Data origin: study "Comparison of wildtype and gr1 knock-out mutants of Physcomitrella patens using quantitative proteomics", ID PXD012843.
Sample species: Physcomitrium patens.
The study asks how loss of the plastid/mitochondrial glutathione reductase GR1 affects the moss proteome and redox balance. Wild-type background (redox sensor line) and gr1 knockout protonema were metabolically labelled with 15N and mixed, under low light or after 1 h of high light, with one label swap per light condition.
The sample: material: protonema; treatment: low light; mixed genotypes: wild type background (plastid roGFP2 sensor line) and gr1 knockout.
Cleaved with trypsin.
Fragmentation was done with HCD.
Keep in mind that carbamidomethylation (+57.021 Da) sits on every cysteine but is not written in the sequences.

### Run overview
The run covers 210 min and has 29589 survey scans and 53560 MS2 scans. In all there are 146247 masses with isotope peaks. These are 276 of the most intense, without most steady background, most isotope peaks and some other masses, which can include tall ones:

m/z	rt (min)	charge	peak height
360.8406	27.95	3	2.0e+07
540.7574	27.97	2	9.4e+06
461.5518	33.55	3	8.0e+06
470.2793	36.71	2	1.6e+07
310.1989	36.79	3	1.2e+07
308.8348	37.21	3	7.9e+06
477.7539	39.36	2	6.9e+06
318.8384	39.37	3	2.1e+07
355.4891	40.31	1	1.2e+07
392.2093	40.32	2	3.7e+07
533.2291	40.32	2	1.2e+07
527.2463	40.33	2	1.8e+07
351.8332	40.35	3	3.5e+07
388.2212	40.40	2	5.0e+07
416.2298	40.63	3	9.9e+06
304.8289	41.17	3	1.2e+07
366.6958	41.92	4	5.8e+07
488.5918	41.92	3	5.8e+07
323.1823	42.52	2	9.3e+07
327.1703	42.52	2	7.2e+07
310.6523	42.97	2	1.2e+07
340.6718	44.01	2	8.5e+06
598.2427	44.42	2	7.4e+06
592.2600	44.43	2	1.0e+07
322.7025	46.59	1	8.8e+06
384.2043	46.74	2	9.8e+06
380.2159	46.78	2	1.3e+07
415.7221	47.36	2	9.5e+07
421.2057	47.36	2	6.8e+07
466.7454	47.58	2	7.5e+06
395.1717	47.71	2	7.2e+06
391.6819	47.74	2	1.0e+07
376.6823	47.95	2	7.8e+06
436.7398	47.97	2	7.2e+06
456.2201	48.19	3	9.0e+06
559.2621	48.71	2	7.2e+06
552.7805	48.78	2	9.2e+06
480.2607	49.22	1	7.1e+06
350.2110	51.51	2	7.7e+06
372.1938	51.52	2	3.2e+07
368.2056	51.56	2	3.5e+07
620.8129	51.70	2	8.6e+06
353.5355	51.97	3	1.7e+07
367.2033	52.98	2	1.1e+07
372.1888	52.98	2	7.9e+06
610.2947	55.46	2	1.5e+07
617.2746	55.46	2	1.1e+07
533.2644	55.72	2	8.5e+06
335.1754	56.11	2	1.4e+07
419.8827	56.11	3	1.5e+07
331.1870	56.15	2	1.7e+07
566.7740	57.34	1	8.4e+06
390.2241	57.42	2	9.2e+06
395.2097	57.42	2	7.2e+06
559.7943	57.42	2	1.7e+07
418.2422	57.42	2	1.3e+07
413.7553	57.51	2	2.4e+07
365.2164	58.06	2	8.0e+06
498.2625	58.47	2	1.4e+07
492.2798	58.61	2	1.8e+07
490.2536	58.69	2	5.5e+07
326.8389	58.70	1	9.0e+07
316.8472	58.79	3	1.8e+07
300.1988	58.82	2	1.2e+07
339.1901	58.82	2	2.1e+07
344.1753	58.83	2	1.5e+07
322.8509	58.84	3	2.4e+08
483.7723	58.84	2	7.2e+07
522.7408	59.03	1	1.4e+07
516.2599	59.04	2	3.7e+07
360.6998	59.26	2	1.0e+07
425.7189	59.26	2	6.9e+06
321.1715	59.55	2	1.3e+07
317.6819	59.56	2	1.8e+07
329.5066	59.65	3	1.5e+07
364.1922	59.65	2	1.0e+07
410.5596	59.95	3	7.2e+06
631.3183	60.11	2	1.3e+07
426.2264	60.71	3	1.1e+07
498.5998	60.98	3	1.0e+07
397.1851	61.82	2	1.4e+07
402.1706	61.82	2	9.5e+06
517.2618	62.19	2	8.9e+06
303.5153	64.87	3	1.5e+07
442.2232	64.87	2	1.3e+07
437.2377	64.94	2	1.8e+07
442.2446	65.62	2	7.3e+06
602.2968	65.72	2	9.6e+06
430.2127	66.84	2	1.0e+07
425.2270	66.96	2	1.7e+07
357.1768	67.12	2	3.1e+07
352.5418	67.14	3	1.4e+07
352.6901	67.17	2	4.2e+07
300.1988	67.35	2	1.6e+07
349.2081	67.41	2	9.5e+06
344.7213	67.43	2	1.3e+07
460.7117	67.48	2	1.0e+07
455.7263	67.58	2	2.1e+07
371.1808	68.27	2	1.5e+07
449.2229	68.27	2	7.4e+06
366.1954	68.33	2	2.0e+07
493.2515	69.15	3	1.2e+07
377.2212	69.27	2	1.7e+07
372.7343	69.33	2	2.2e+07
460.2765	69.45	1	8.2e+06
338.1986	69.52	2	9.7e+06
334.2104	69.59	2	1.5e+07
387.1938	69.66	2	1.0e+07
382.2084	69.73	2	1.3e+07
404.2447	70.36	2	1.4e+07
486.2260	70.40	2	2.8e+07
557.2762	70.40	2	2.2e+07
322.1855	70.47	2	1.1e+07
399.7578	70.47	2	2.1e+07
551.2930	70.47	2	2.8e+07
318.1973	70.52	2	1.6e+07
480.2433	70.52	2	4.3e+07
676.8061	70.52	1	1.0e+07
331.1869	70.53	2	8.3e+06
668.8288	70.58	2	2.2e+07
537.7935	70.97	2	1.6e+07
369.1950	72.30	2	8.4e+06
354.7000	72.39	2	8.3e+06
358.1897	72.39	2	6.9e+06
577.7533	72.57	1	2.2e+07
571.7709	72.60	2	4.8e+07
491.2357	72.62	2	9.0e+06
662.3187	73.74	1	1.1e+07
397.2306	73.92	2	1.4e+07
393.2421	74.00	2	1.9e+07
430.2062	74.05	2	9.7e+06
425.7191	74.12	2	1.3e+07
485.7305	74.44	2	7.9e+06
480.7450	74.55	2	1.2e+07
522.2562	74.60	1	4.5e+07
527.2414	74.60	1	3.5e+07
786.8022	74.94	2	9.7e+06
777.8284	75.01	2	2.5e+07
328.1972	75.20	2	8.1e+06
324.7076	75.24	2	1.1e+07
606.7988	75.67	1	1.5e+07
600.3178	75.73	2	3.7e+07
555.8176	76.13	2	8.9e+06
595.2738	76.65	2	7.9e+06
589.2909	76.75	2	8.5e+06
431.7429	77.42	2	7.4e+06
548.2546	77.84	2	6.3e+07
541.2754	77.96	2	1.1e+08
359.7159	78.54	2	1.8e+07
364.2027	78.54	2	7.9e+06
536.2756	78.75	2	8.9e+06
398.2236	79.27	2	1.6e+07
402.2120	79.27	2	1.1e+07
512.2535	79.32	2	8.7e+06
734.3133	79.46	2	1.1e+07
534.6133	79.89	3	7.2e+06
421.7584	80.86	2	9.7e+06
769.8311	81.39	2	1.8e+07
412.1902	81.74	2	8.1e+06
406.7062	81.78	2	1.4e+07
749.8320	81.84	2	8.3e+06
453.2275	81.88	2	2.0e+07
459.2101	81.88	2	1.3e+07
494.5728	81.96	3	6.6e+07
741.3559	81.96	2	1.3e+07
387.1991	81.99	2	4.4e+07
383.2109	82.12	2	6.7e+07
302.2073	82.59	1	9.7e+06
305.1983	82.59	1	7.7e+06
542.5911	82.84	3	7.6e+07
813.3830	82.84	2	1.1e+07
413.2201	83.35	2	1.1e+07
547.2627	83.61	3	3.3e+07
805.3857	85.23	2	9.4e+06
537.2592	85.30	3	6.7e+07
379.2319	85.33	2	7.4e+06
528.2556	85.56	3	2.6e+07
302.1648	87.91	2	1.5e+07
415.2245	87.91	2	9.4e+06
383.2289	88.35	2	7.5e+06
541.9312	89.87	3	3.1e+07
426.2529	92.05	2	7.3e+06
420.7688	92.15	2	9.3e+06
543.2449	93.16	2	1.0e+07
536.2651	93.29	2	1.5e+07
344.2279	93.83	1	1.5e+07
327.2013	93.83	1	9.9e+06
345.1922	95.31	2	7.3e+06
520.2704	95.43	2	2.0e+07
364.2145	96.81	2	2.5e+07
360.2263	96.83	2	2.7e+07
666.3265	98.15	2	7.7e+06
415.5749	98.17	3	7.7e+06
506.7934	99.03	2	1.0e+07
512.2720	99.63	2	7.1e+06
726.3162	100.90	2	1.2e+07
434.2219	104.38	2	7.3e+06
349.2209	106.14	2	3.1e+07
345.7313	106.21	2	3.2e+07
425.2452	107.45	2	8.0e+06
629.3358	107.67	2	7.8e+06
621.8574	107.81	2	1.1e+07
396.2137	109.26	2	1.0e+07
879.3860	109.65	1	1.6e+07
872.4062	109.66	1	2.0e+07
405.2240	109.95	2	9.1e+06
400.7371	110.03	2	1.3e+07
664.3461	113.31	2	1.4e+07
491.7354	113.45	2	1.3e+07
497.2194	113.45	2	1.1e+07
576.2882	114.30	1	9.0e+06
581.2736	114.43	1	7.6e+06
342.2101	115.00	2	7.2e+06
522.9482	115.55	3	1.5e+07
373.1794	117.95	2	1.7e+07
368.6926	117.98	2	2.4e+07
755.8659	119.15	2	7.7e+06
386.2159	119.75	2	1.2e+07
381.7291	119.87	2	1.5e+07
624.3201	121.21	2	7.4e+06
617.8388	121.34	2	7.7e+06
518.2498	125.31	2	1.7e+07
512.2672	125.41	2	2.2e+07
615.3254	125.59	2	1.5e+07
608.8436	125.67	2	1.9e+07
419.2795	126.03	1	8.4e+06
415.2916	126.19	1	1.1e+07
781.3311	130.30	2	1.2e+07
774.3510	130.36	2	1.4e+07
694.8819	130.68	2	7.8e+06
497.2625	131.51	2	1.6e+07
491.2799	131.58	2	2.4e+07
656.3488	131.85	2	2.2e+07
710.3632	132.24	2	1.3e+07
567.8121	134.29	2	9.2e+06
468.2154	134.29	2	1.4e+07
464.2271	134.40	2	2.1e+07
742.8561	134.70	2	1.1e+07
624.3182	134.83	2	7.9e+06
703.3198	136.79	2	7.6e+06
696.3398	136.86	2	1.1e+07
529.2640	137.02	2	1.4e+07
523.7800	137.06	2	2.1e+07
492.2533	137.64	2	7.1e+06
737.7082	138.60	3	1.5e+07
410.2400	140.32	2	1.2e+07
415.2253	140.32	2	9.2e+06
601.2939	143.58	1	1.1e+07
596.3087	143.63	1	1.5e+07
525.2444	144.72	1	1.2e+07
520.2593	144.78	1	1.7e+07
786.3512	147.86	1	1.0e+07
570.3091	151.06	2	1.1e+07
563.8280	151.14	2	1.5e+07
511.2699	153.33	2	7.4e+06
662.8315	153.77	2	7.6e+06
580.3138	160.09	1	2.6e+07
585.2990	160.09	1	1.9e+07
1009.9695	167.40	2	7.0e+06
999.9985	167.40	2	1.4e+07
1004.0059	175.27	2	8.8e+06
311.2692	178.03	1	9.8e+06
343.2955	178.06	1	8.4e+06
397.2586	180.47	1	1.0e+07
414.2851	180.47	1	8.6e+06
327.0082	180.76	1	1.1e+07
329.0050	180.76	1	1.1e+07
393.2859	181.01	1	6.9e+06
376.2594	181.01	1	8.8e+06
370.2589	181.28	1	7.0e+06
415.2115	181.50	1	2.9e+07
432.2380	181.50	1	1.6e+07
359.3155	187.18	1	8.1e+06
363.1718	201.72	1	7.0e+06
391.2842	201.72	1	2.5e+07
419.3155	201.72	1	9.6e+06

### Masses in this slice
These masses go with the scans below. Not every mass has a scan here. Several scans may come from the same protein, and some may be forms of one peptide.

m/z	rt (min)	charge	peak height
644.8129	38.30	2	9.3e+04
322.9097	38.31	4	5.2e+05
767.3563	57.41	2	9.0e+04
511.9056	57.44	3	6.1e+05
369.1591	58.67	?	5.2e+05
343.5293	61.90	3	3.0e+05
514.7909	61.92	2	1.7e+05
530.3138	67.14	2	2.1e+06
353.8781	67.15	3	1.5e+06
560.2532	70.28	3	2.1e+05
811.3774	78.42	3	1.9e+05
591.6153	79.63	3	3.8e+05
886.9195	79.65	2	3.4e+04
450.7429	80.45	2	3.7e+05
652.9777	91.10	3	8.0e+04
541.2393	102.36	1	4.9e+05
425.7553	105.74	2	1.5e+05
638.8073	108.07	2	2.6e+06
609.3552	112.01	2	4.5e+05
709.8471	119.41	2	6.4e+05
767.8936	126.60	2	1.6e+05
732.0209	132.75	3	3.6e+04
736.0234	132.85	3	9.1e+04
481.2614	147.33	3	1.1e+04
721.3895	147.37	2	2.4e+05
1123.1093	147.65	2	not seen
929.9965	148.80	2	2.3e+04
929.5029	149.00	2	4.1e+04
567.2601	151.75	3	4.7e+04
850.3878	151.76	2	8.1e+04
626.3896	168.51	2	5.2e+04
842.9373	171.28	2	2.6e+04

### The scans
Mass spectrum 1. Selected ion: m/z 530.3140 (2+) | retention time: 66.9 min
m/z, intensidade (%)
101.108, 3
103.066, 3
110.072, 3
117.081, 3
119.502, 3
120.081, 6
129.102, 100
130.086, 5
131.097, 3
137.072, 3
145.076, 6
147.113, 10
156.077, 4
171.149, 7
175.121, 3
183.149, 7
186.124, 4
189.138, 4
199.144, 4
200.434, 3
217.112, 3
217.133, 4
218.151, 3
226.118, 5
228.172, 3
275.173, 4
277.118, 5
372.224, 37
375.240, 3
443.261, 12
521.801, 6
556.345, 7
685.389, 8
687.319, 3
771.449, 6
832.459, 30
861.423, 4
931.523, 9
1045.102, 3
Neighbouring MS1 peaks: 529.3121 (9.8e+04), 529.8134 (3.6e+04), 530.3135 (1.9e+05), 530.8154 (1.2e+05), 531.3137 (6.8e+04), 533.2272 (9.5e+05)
Fragment assignments: 147.113 is y1 +K, 218.151 is y2 +A, 275.173 is y3 +G, 372.224 is y4 +P, 443.261 is y5 +A, 556.345 is y6 +I, 685.389 is y7 +E, 832.459 is y8 +F, 931.523 is y9 +V, 228.172 is b2 +KV, 375.240 is b3 +F, 129.102 is y1-H2O, 130.086 is y1-NH3, 101.108 is a1, 521.801 is parent-NH3++, 226.118 is int APG, 277.118 is int FE, 120.081 is imm F
Peptide matches:
1. KVFEIAPGAK | 0.99
Source protein: Anaerobic nitrite reductase GLB0 (GLB0, Q9M630)

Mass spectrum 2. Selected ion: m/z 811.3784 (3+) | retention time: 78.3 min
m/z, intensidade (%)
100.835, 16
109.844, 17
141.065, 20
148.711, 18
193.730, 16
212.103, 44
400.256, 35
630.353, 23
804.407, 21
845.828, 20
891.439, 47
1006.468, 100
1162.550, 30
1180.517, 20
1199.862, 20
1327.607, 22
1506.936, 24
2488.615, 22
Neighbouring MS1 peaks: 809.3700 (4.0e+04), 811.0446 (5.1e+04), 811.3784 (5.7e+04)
Fragment assignments: 400.256 is y4, 630.353 is y6 +TE, 804.407 is y8 +SS, 891.439 is y9 +S, 1006.468 is y10 +D, 1162.550 is y12 +GV, 1180.517 is y24++, 141.065 is b2-H2O, 212.103 is b3-H2O
Peptide matches:
1. ASAPTDDKPEDAAGVDSSSTEGPVK via the M+1 peak | 0.90
Source protein: Heat shock 70 kDa protein 14 (LOC112276629, A0A2K1IF74)

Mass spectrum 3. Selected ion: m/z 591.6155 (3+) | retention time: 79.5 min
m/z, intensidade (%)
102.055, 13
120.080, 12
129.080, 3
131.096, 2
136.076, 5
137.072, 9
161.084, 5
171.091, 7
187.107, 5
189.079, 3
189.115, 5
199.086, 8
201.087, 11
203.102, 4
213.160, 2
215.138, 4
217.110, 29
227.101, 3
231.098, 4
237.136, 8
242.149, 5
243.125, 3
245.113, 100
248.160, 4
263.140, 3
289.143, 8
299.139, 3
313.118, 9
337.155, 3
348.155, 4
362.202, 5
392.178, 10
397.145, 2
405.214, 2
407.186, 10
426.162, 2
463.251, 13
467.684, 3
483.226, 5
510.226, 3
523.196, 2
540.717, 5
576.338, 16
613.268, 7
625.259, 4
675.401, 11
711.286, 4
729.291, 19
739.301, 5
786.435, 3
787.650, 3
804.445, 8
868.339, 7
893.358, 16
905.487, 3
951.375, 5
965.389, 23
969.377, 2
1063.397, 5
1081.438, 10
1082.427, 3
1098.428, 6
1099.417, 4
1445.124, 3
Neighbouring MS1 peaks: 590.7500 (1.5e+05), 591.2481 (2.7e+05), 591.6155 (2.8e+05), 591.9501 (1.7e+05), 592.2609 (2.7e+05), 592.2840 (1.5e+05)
Fragment assignments: 248.160 is y2 +TK, 362.202 is y3 +N, 463.251 is y4 +T, 576.338 is y5 +I, 675.401 is y6 +V, 804.445 is y7 +E, 905.487 is y8 +T, 397.145 is b4, 510.226 is b5 +L, 625.259 is b6 +D, 739.301 is b7 +N, 868.339 is b8 +E, 969.377 is b9 +T, 1098.428 is b10 +E, 786.435 is y7-H2O, 426.162 is b8-NH3++, 951.375 is b9-H2O, 540.717 is b10-H2O++, 102.055 is imm E
Peptide matches:
1. GSDHLDNETEVITNTK | 0.99
Source protein: Uncharacterized protein (LOC112275049, A0A2K1IMV6)

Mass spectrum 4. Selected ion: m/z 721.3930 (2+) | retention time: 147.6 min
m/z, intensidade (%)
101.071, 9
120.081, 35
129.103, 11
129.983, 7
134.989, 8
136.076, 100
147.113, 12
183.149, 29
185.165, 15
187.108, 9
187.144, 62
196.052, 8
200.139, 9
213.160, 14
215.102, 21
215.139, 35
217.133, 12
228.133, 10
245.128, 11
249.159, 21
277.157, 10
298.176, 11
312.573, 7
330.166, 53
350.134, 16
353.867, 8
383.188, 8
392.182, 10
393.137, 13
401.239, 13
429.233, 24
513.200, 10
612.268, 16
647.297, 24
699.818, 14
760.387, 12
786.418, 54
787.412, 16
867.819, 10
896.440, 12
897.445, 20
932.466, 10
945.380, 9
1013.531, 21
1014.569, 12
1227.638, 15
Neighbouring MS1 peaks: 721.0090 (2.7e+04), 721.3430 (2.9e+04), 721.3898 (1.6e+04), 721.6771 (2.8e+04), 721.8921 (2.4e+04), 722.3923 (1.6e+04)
Fragment assignments: 147.113 is y1 +K, 786.418 is y7, 1013.531 is y9 +VQ, 1227.638 is y11 +DV, 215.139 is b2 +TL, 330.166 is b3 +D, 429.233 is b4 +V, 129.103 is y1-H2O, 200.139 is y2-H2O, 897.445 is y8-NH3, 187.144 is a2, 401.239 is a4, 101.071 is imm Q
Peptide matches:
1. TLDVVQPVADWAK | 0.90
Source protein: NAD-dependent epimerase/dehydratase domain-containing protein (LOC112280526, A0A7I4DCI4)

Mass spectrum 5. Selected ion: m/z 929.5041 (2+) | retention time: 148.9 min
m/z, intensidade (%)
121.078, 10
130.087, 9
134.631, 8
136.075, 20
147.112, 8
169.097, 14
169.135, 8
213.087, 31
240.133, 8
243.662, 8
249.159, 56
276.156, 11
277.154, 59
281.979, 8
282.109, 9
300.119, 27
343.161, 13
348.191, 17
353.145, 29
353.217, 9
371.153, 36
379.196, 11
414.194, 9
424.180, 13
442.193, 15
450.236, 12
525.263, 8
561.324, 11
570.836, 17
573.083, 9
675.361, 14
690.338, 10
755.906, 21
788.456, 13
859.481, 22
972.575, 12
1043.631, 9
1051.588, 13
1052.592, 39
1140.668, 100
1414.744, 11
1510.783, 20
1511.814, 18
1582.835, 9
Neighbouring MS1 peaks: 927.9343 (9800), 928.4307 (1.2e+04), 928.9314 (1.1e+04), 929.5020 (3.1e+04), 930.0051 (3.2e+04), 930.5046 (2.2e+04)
Fragment assignments: 147.112 is y1 +K, 276.156 is y2 +E, 561.324 is y5 +ATI, 675.361 is y6 +N, 788.456 is y7 +I, 859.481 is y8 +A, 972.575 is y9 +L, 1140.668 is y11 +PA, 570.836 is y11++, 1510.783 is y15, 755.906 is y15++, 277.154 is b2 +LY, 348.191 is b3 +A, 1582.835 is b16, 130.087 is y1-NH3, 249.159 is a2, 169.097 is int AP, 213.087 is int PD, 240.133 is int APA, 282.109 is int PDS-H2O, 300.119 is int PDS, 353.217 is int APAL, 371.153 is int APDS, 136.075 is imm Y
Peptide matches:
1. LYAPDSAPALAINATIEK | 0.65
2. LYAPDSAPALALNATIEK | 0.35
These differ only by I and L, which have the same mass.
Source protein: Photosystem I reaction center subunit III (LOC112274119, A0A2K1IR80)

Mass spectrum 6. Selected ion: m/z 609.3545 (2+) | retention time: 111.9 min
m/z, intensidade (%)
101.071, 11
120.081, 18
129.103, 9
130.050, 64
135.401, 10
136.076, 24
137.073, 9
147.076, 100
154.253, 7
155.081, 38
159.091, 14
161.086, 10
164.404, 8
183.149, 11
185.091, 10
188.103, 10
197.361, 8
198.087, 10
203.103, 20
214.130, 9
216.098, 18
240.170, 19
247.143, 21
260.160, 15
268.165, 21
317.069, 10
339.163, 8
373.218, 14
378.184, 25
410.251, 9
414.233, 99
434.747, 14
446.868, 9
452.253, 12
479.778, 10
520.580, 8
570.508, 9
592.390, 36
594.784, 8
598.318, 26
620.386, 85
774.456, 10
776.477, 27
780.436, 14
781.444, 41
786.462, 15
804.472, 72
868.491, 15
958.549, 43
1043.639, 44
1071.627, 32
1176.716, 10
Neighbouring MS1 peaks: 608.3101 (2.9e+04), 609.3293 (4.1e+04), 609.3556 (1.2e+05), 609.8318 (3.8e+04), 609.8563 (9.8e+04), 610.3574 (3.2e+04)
Fragment assignments: 147.076 is y1 +Q, 260.160 is y2 +I, 414.233 is y4 +PG, 598.318 is y6 +PS, 214.130 is b2 +GR, 410.251 is b4 +PV, 620.386 is b6 +PI, 804.472 is b8 +PS, 958.549 is b10 +PG, 479.778 is b10++, 1071.627 is b11 +I, 130.050 is y1-NH3, 786.462 is b8-H2O, 592.390 is a6, 776.477 is a8, 1043.639 is a11, 155.081 is int PG, 185.091 is int PS, 268.165 is int PGI, 339.163 is int PSPG, 452.253 is int PSPGI, 101.071 is imm Q
Peptide matches:
1. GRPVPIPSPGIQ | 0.99
Source protein: NAD-dependent epimerase/dehydratase domain-containing protein (LOC112280526, A0A7I4DCI4)

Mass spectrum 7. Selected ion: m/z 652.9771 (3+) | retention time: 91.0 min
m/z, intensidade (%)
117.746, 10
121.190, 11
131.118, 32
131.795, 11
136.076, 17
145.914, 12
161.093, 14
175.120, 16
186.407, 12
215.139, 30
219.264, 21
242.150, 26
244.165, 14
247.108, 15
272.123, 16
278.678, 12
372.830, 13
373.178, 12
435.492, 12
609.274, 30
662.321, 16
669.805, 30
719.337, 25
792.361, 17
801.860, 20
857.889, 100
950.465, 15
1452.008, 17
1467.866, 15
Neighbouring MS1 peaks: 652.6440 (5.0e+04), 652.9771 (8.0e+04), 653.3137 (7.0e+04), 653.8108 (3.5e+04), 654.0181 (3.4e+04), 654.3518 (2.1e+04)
Fragment assignments: 175.120 is y1 +R, 669.805 is y11++, 719.337 is y12++ +V, 857.889 is y14++ +NY, 242.150 is b2 +LQ, 792.361 is y13-NH3++, 136.076 is imm Y
Peptide matches:
1. LQNYVTESEREEMTAR via the M+1 peak | 0.90
Source protein: a variant or close relative of Heat shock 70 kDa protein 14 (LOC112276629, A0A2K1IF74)

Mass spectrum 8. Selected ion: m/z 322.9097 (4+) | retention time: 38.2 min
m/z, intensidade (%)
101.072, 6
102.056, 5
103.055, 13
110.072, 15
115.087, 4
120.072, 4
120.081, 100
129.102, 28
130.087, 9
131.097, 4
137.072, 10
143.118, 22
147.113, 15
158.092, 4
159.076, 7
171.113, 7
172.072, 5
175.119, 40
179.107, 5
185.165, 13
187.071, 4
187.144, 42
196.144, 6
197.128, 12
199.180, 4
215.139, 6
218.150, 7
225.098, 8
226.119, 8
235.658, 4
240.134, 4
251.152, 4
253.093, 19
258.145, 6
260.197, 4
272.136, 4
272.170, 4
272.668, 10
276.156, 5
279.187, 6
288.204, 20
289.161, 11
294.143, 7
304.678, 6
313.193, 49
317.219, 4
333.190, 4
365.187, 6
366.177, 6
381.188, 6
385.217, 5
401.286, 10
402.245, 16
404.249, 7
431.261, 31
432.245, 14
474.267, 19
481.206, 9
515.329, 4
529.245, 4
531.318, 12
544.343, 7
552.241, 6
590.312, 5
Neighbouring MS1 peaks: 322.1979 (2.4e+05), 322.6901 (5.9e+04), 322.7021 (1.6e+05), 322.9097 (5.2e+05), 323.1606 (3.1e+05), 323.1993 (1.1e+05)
Fragment assignments: 147.113 is y1 +K, 276.156 is y2 +E, 404.249 is y3 +K, 590.312 is y5 +AD, 381.188 is y10+++, 129.102 is y1-H2O, 130.087 is y1-NH3, 258.145 is y2-H2O, 366.177 is int DHI, 481.206 is int DHID, 102.056 is imm E, 110.072 is imm H, 120.081 is imm F
Peptide matches:
1. FDHIDAADKEK | 0.85
Source protein: Heat shock 70 kDa protein 14 (LOC112276629, A0A2K1IF74)

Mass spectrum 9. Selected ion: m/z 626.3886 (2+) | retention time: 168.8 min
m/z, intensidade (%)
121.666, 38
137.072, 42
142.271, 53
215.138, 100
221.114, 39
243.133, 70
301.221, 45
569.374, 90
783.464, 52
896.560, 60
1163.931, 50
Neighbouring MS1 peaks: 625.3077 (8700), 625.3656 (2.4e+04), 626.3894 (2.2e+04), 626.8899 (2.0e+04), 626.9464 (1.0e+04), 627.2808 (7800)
Fragment assignments: 569.374 is y5, 783.464 is y7 +DV, 896.560 is y8 +I, 243.133 is b2 +EI, 215.138 is a2
Peptide matches:
1. EIIIDVPLALR | 0.90
Source protein: Photosystem I reaction center subunit III (LOC112274119, A0A2K1IR80)

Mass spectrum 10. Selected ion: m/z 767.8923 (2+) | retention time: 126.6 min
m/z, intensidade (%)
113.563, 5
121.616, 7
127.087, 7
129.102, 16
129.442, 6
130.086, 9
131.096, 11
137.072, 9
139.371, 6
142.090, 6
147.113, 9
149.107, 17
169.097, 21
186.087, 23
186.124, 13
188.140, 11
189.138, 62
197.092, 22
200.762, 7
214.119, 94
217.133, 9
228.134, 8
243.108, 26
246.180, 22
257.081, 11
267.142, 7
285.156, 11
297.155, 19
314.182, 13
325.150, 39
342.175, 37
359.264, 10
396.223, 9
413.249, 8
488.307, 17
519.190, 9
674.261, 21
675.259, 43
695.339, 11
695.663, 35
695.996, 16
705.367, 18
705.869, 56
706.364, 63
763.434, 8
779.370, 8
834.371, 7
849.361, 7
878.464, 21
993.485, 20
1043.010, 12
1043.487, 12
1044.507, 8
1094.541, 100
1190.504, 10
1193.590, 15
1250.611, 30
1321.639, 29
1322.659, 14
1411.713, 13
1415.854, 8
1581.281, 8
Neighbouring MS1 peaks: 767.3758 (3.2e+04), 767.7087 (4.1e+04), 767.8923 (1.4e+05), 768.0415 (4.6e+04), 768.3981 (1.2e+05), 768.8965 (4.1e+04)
Fragment assignments: 147.113 is y1 +K, 246.180 is y2 +V, 359.264 is y3 +I, 488.307 is y4 +E, 763.434 is y6 +QF, 878.464 is y7 +D, 993.485 is y8 +D, 1094.541 is y9 +T, 1193.590 is y10 +V, 1250.611 is y11 +G, 1321.639 is y12 +A, 214.119 is b2 +VN, 285.156 is b3 +A, 342.175 is b4 +G, 129.102 is y1-H2O, 130.086 is y1-NH3, 197.092 is b2-NH3, 267.142 is b3-H2O, 325.150 is b4-NH3, 186.124 is a2, 314.182 is a4, 186.087 is int NA, 228.134 is int AGV, 243.108 is int NAG
Peptide matches:
1. VNAGVTDDQFEIVK | 0.99
Source protein: Anaerobic nitrite reductase GLB0 (GLB0, Q9M630)

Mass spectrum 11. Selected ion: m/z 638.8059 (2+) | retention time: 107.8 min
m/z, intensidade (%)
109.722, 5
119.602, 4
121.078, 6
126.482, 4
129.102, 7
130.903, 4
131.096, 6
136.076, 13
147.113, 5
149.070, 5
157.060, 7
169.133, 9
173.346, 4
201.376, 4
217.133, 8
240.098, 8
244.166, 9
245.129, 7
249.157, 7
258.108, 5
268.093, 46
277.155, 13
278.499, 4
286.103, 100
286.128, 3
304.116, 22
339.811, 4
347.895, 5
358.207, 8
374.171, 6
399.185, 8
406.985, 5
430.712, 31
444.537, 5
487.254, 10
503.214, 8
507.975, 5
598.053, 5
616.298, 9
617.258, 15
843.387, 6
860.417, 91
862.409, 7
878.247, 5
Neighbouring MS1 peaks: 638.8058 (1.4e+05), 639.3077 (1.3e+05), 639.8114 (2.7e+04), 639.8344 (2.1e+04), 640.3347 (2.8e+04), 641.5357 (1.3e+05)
Fragment assignments: 147.113 is y1 +K, 244.166 is y2 +P, 358.207 is y3 +N, 487.254 is y4 +E, 616.298 is y5 +E, 860.417 is y7 +PF, 430.712 is y7++, 304.116 is b3 +DST, 129.102 is y1-H2O, 843.387 is y7-NH3, 286.103 is b3-H2O, 399.185 is b4-H2O, 217.133 is int PF-CO, 245.129 is int PF, 374.171 is int PFE, 503.214 is int PFEE, 617.258 is int PFEEN
Peptide matches:
1. DSTIPFEENPK | 0.99
Source protein: Anaerobic nitrite reductase GLB0 (GLB0, Q9M630)

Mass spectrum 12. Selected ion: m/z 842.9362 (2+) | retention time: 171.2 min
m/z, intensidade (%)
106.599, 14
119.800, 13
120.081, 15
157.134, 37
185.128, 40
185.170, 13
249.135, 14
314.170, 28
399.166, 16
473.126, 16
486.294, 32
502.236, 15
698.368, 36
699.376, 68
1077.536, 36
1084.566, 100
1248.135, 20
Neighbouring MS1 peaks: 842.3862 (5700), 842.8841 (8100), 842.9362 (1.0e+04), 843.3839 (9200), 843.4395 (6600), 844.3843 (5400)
Fragment assignments: 486.294 is y4, 1084.566 is y9, 185.128 is b2 +AI, 314.170 is b3 +E, 502.236 is b5 +MG, 698.368 is b7 +VP, 157.134 is a2
Peptide matches:
1. AIEMGVPDLWSPELK | 0.90
Source protein: Anaerobic nitrite reductase GLB0 (GLB0, Q9M630)

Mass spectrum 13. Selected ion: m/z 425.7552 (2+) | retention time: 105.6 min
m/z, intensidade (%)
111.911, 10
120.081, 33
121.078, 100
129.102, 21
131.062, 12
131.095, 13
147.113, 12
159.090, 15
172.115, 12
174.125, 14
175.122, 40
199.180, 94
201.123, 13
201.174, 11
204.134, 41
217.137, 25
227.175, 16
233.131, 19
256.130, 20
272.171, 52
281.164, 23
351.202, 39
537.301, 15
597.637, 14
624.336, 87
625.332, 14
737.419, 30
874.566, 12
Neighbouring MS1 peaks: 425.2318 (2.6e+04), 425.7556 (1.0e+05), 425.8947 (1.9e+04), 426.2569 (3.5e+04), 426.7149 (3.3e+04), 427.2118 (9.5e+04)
Fragment assignments: 147.113 is y1 +K, 204.134 is y2 +G, 351.202 is y3 +F, 537.301 is y5 +SV, 624.336 is y6 +S, 737.419 is y7 +L, 227.175 is b2 +IL, 129.102 is y1-H2O, 199.180 is a2, 201.123 is int LS, 120.081 is imm F
Peptide matches:
1. ILSSVFGK | 0.99
Source protein: Heat shock 70 kDa protein 14 (LOC112276629, A0A2K1IF74)

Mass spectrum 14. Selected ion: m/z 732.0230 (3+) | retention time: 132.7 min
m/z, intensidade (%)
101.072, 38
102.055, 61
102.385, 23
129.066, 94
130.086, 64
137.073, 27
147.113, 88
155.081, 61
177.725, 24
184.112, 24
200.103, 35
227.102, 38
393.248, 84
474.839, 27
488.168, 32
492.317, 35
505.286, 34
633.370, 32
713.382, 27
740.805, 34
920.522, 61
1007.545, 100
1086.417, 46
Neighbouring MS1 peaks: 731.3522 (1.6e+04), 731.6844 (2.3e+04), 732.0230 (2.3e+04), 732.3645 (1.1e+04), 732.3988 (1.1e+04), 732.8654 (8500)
Fragment assignments: 147.113 is y1 +K, 393.248 is y3 +FV, 492.317 is y4 +V, 920.522 is y8, 1007.545 is y9 +S, 129.066 is b2 +GA, 200.103 is b3 +A, 1086.417 is b11, 130.086 is y1-NH3, 101.072 is a2, 227.102 is int PE, 102.055 is imm E
Peptide matches:
1. GAAPETDGEEEVSSNNIVFVK via the M+2 peak | 0.90
Source protein: Heat shock 70 kDa protein 14 (LOC112276629, A0A2K1IF74)

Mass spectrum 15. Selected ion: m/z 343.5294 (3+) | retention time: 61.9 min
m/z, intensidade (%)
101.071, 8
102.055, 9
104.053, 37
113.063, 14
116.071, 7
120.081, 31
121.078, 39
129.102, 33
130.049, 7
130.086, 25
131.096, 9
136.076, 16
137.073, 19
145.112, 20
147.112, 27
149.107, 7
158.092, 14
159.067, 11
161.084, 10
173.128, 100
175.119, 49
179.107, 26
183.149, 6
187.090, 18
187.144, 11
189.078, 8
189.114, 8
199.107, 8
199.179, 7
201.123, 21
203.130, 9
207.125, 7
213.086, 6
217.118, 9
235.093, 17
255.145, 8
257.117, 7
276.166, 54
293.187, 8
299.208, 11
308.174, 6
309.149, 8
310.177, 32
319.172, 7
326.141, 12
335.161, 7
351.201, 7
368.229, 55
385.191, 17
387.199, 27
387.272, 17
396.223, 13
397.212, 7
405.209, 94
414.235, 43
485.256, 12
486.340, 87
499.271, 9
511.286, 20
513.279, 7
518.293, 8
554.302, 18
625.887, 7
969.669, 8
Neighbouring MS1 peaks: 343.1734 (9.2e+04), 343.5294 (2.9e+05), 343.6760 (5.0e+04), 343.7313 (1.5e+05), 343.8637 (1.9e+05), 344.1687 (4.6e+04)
Fragment assignments: 175.119 is y1 +R, 276.166 is y2 +T, 405.209 is y3 +E, 518.293 is y4 +L, 308.174 is y5++ +P, 299.208 is b3 +KLG, 414.235 is b4 +D, 511.286 is b5 +P, 158.092 is y1-NH3, 387.199 is y3-H2O, 385.191 is y7-H2O++, 396.223 is b4-H2O, 397.212 is b4-NH3, 199.107 is b4-NH3++, 102.055 is imm E
Peptide matches:
1. KLGDPLETR | 0.99
Source protein: Heat shock 70 kDa protein 14 (LOC112276629, A0A2K1IF74)

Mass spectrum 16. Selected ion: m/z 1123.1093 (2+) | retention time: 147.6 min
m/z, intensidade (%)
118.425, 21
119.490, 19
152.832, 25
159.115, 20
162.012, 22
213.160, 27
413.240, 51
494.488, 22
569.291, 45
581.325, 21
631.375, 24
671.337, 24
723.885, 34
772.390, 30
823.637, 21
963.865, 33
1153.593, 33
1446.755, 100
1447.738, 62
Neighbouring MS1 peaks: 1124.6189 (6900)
Fragment assignments: 671.337 is y6, 772.390 is y7 +T, 1153.593 is y11, 1446.755 is y14 +PPV, 723.885 is y14++, 213.160 is b2 +VL, 413.240 is b4 +EA
Peptide matches:
1. VLEAVLSSPPVPNAVTPSNPEK | 0.90
Source protein: Uncharacterized protein (LOC112275049, A0A2K1IMV6)

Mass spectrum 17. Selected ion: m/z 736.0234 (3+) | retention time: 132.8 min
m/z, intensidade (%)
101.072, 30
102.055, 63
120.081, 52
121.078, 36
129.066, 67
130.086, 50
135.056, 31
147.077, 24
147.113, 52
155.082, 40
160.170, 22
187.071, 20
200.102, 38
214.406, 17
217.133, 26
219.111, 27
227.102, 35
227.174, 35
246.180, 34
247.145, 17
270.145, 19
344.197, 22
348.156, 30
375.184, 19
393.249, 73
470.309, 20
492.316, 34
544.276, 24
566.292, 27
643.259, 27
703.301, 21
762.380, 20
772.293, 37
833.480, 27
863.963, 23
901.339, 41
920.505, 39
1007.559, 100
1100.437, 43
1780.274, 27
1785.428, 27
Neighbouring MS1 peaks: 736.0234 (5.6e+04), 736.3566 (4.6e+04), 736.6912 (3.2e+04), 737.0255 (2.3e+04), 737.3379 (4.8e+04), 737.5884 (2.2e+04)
Fragment assignments: 147.113 is y1 +K, 246.180 is y2 +V, 393.249 is y3 +F, 492.316 is y4 +V, 833.480 is y7 +NNI, 1007.559 is y9 +SS, 129.066 is b2 +GA, 200.102 is b3 +A, 1100.437 is b11, 130.086 is y1-NH3, 101.072 is a2, 187.071 is int EG, 227.102 is int PE, 247.145 is int VF, 643.259 is int PETEGE, 102.055 is imm E, 120.081 is imm F
Peptide matches:
1. GAAPETEGEEEVSSNNIVFVK | 0.99
Source protein: a variant or close relative of Heat shock 70 kDa protein 14 (LOC112276629, A0A2K1IF74)

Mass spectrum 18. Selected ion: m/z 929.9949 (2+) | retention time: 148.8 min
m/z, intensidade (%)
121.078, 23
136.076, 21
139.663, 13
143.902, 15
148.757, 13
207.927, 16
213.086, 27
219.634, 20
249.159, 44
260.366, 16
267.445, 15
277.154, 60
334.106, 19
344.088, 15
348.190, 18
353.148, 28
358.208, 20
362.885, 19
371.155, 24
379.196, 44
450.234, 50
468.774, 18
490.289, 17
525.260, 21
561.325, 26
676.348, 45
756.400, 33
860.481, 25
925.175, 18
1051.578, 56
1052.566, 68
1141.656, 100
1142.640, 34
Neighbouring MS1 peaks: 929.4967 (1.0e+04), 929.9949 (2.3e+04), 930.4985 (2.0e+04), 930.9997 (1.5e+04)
Fragment assignments: 490.289 is y4, 561.325 is y5 +A, 676.348 is y6 +N[Deamidated], 860.481 is y8 +AI, 1141.656 is y11 +PAL, 756.400 is y15++, 277.154 is b2 +LY, 348.190 is b3 +A, 249.159 is a2, 371.155 is int APDS, 136.076 is imm Y
Peptide matches:
1. LYAPDSAPALAIN[Deamidated]ATIEK | 0.45
2. LYAPDSAPALALN[Deamidated]ATIEK | 0.45
These differ only by I and L, which have the same mass.
Source protein: Photosystem I reaction center subunit III (LOC112274119, A0A2K1IR80)

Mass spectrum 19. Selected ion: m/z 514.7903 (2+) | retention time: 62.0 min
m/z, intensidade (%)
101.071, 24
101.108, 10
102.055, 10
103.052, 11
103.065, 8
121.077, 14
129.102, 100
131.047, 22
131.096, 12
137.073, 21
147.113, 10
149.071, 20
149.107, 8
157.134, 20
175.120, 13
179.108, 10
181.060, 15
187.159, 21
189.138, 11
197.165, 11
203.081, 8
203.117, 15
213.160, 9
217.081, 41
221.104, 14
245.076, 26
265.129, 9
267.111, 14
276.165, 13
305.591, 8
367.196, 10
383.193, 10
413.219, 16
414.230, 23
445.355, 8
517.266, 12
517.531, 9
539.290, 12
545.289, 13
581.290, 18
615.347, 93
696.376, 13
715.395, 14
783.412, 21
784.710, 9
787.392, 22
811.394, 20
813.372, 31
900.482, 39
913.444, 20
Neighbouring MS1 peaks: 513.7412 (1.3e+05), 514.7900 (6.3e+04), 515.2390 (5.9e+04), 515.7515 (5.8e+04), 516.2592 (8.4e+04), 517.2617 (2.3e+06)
The same neutral mass as scan 15, in a different charge state and at about the same time. The peaks in common include scan 15's b4, y1 and y2.
Fragment assignments: 175.120 is y1 +R, 276.165 is y2 +T, 615.347 is y5 +PLE, 787.392 is y7 +GD, 900.482 is y8 +L, 414.230 is b4, 101.108 is a1, 383.193 is int LGDP, 102.055 is imm E
Peptide matches:
1. KLGDPLETR | 0.99
Source protein: Heat shock 70 kDa protein 14 (LOC112276629, A0A2K1IF74)

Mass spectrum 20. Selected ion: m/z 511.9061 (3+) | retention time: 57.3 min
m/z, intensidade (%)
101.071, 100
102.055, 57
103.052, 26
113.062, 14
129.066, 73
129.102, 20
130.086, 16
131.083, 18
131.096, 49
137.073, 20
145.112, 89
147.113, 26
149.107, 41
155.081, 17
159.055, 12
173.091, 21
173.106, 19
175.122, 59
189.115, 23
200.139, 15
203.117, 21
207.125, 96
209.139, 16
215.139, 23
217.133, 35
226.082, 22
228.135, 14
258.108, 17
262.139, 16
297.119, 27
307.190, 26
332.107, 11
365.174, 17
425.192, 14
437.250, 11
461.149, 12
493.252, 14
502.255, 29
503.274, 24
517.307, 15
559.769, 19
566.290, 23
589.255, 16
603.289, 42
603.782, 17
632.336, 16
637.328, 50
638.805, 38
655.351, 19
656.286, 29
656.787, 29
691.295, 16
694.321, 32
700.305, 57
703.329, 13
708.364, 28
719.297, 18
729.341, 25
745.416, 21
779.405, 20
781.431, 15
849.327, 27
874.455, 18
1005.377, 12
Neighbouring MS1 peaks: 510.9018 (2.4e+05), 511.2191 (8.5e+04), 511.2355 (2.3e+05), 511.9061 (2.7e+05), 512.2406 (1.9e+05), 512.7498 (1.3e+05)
Fragment assignments: 147.113 is y1 +K, 262.139 is y2 +D, 517.307 is y4 +RV, 632.336 is y5 +D, 745.416 is y6 +I, 874.455 is y7 +E, 502.255 is y8++ +E, 559.769 is y9++ +D, 603.289 is y10++ +S, 638.805 is y11++ +A, 703.329 is y12++ +E, 129.066 is b2 +GA, 258.108 is b3 +E, 129.102 is y1-H2O, 130.086 is y1-NH3, 493.252 is y8-H2O++, 694.321 is y12-H2O++, 101.071 is a2, 332.107 is int SDE, 461.149 is int SDEE, 102.055 is imm E
Peptide matches:
1. GAEASDEEIDRVDK | 0.99
Source protein: Plastid lipid-associated protein/fibrillin conserved domain-containing protein (LOC112276023, A0A2K1IJI4)

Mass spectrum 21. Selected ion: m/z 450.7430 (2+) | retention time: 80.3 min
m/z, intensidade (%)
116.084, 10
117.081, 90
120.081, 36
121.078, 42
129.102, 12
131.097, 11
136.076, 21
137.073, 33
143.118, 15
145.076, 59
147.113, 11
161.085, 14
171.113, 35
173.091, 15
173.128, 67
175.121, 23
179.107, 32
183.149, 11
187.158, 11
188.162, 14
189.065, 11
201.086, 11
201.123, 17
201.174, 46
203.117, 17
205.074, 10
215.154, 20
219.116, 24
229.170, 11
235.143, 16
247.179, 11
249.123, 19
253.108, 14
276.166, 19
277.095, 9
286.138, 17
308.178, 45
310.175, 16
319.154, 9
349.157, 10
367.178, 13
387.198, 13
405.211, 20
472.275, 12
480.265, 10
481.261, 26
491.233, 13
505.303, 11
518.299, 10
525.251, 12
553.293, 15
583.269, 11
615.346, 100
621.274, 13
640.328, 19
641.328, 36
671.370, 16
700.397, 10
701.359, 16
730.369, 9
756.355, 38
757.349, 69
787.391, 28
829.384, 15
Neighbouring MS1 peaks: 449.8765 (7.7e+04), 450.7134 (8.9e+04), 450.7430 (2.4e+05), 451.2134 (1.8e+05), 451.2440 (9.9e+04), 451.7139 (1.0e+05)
Compared with scan 19, this peptide measures about 128.09 Da lighter. The peaks in common include that scan's y1, y2, y5 and y7. Moved by the same mass: scan 19's b4 to 286.138 (b3 here).
Fragment assignments: 175.121 is y1 +R, 276.166 is y2 +T, 405.211 is y3 +E, 518.299 is y4 +L, 615.346 is y5 +P, 308.178 is y5++, 730.369 is y6 +D, 787.391 is y7 +G, 171.113 is b2 +LG, 286.138 is b3 +D, 387.198 is y3-H2O, 143.118 is a2
Peptide matches:
1. LGDPLETR | 0.99
Source protein: Heat shock 70 kDa protein 14 (LOC112276629, A0A2K1IF74)

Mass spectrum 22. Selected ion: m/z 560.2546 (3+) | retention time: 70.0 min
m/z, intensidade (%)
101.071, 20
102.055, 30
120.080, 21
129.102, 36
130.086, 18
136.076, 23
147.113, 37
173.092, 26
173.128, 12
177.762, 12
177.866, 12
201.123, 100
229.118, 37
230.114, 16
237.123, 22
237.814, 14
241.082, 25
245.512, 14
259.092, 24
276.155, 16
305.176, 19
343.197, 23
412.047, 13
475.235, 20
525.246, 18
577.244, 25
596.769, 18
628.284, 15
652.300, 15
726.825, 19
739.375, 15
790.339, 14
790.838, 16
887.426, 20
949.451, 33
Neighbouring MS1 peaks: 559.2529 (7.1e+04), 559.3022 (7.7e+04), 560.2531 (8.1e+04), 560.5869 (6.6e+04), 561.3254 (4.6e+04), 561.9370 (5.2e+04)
Fragment assignments: 147.113 is y1 +K, 276.155 is y2 +E, 577.244 is y5 +GDE, 475.235 is y8++ +PFK, 790.339 is y13++, 229.118 is b2 +VE, 129.102 is y1-H2O, 130.086 is y1-NH3, 201.123 is a2, 241.082 is int EE-H2O, 259.092 is int EE, 102.055 is imm E, 120.080 is imm F, 790.838 is y13++ isotope
Peptide matches:
1. VEEEENPFKGDEEK | 0.99
Source protein: Uncharacterized protein (LOC112275049, A0A2K1IMV6)

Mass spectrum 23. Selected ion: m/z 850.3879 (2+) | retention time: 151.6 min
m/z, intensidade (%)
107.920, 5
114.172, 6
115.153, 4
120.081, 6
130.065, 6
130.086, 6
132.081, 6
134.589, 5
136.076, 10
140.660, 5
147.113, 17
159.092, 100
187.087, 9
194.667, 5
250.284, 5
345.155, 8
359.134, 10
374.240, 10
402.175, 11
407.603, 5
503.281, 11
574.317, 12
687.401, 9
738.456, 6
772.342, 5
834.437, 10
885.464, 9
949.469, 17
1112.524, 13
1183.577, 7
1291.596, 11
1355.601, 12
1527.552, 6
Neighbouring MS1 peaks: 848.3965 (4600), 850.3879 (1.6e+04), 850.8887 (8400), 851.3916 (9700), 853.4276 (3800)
Fragment assignments: 147.113 is y1 +K, 374.240 is y3 +QV, 503.281 is y4 +E, 574.317 is y5 +A, 687.401 is y6 +L, 834.437 is y7 +M[Oxidation], 949.469 is y8 +D, 1112.524 is y9 +Y, 1355.601 is y12 +GDA, 345.155 is b3 +SAW, 402.175 is b4 +G, 130.086 is y1-NH3, 885.464 is y8-CH4SO, 359.134 is int WGD, 136.076 is imm Y, 159.092 is imm W
Peptide matches:
1. SAWGDAYDM[Oxidation]LAEQVK | 0.99
Source protein: Anaerobic nitrite reductase GLB0 (GLB0, Q9M630)

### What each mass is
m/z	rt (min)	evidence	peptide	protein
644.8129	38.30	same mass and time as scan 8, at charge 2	FDHIDAADKEK	Heat shock 70 kDa protein 14 (A0A2K1IF74)
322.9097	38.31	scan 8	FDHIDAADKEK	Heat shock 70 kDa protein 14 (A0A2K1IF74)
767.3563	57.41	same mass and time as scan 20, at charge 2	GAEASDEEIDRVDK	Plastid lipid-associated protein/fibrillin conserved domain-containing protein (A0A2K1IJI4)
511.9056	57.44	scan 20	GAEASDEEIDRVDK	Plastid lipid-associated protein/fibrillin conserved domain-containing protein (A0A2K1IJI4)
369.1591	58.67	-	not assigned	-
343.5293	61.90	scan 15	KLGDPLETR	Heat shock 70 kDa protein 14 (A0A2K1IF74)
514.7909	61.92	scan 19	KLGDPLETR	Heat shock 70 kDa protein 14 (A0A2K1IF74)
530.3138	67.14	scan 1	KVFEIAPGAK	GLB0
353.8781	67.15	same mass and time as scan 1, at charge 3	KVFEIAPGAK	GLB0
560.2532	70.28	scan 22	VEEEENPFKGDEEK	Uncharacterized protein (A0A2K1IMV6)
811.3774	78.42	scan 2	ASAPTDDKPEDAAGVDSSSTEGPVK via the M+1 peak	Heat shock 70 kDa protein 14 (A0A2K1IF74)
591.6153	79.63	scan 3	GSDHLDNETEVITNTK	Uncharacterized protein (A0A2K1IMV6)
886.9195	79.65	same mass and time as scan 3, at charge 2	GSDHLDNETEVITNTK	Uncharacterized protein (A0A2K1IMV6)
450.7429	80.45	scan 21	LGDPLETR	Heat shock 70 kDa protein 14 (A0A2K1IF74)
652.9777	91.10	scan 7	LQNYVTESEREEMTAR via the M+1 peak	a variant or close relative of Heat shock 70 kDa protein 14 (A0A2K1IF74)
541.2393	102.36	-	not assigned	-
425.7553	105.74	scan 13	ILSSVFGK	Heat shock 70 kDa protein 14 (A0A2K1IF74)
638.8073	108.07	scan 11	DSTIPFEENPK	GLB0
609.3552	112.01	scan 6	GRPVPIPSPGIQ	NAD-dependent epimerase/dehydratase domain-containing protein (A0A7I4DCI4)
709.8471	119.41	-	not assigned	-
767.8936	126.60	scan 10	VNAGVTDDQFEIVK	GLB0
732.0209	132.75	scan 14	GAAPETDGEEEVSSNNIVFVK via the M+2 peak	Heat shock 70 kDa protein 14 (A0A2K1IF74)
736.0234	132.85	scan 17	GAAPETEGEEEVSSNNIVFVK	a variant or close relative of Heat shock 70 kDa protein 14 (A0A2K1IF74)
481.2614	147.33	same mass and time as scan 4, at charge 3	TLDVVQPVADWAK	NAD-dependent epimerase/dehydratase domain-containing protein (A0A7I4DCI4)
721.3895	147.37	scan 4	TLDVVQPVADWAK	NAD-dependent epimerase/dehydratase domain-containing protein (A0A7I4DCI4)
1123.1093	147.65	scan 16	VLEAVLSSPPVPNAVTPSNPEK	Uncharacterized protein (A0A2K1IMV6)
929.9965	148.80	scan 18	LYAPDSAPALAIN[Deamidated]ATIEK (I or L uncertain)	Photosystem I reaction center subunit III (A0A2K1IR80)
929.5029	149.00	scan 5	LYAPDSAPALAINATIEK (I or L uncertain)	Photosystem I reaction center subunit III (A0A2K1IR80)
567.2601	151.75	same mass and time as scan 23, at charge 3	SAWGDAYDM[Oxidation]LAEQVK	GLB0
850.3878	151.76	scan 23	SAWGDAYDM[Oxidation]LAEQVK	GLB0
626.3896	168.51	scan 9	EIIIDVPLALR	Photosystem I reaction center subunit III (A0A2K1IR80)
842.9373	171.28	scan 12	AIEMGVPDLWSPELK	GLB0

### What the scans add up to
- Scans 1, 10, 11, 12 and 23: 5 peptides of Anaerobic nitrite reductase GLB0 (GLB0, Q9M630). These scans cover residues 53-62, 70-80, 120-133 and 139-168 of its 180 residues.
- Scans 2, 7, 8, 13, 14, 15, 17, 19 and 21: 8 peptides of Heat shock 70 kDa protein 14 (LOC112276629, A0A2K1IF74) or of its close relatives.
- Scans 3, 16 and 22: 3 peptides of Uncharacterized protein (LOC112275049, A0A2K1IMV6). These scans cover residues 99-120, 171-186 and 333-346 of its 446 residues.
- Scans 4 and 6: 2 peptides of NAD-dependent epimerase/dehydratase domain-containing protein (LOC112280526, A0A7I4DCI4). These scans cover residues 185-197 and 276-287 of its 425 residues.
- Scans 5, 9 and 18: 2 peptides of Photosystem I reaction center subunit III (LOC112274119, A0A2K1IR80). These scans cover residues 116-133 and 203-213 of its 246 residues.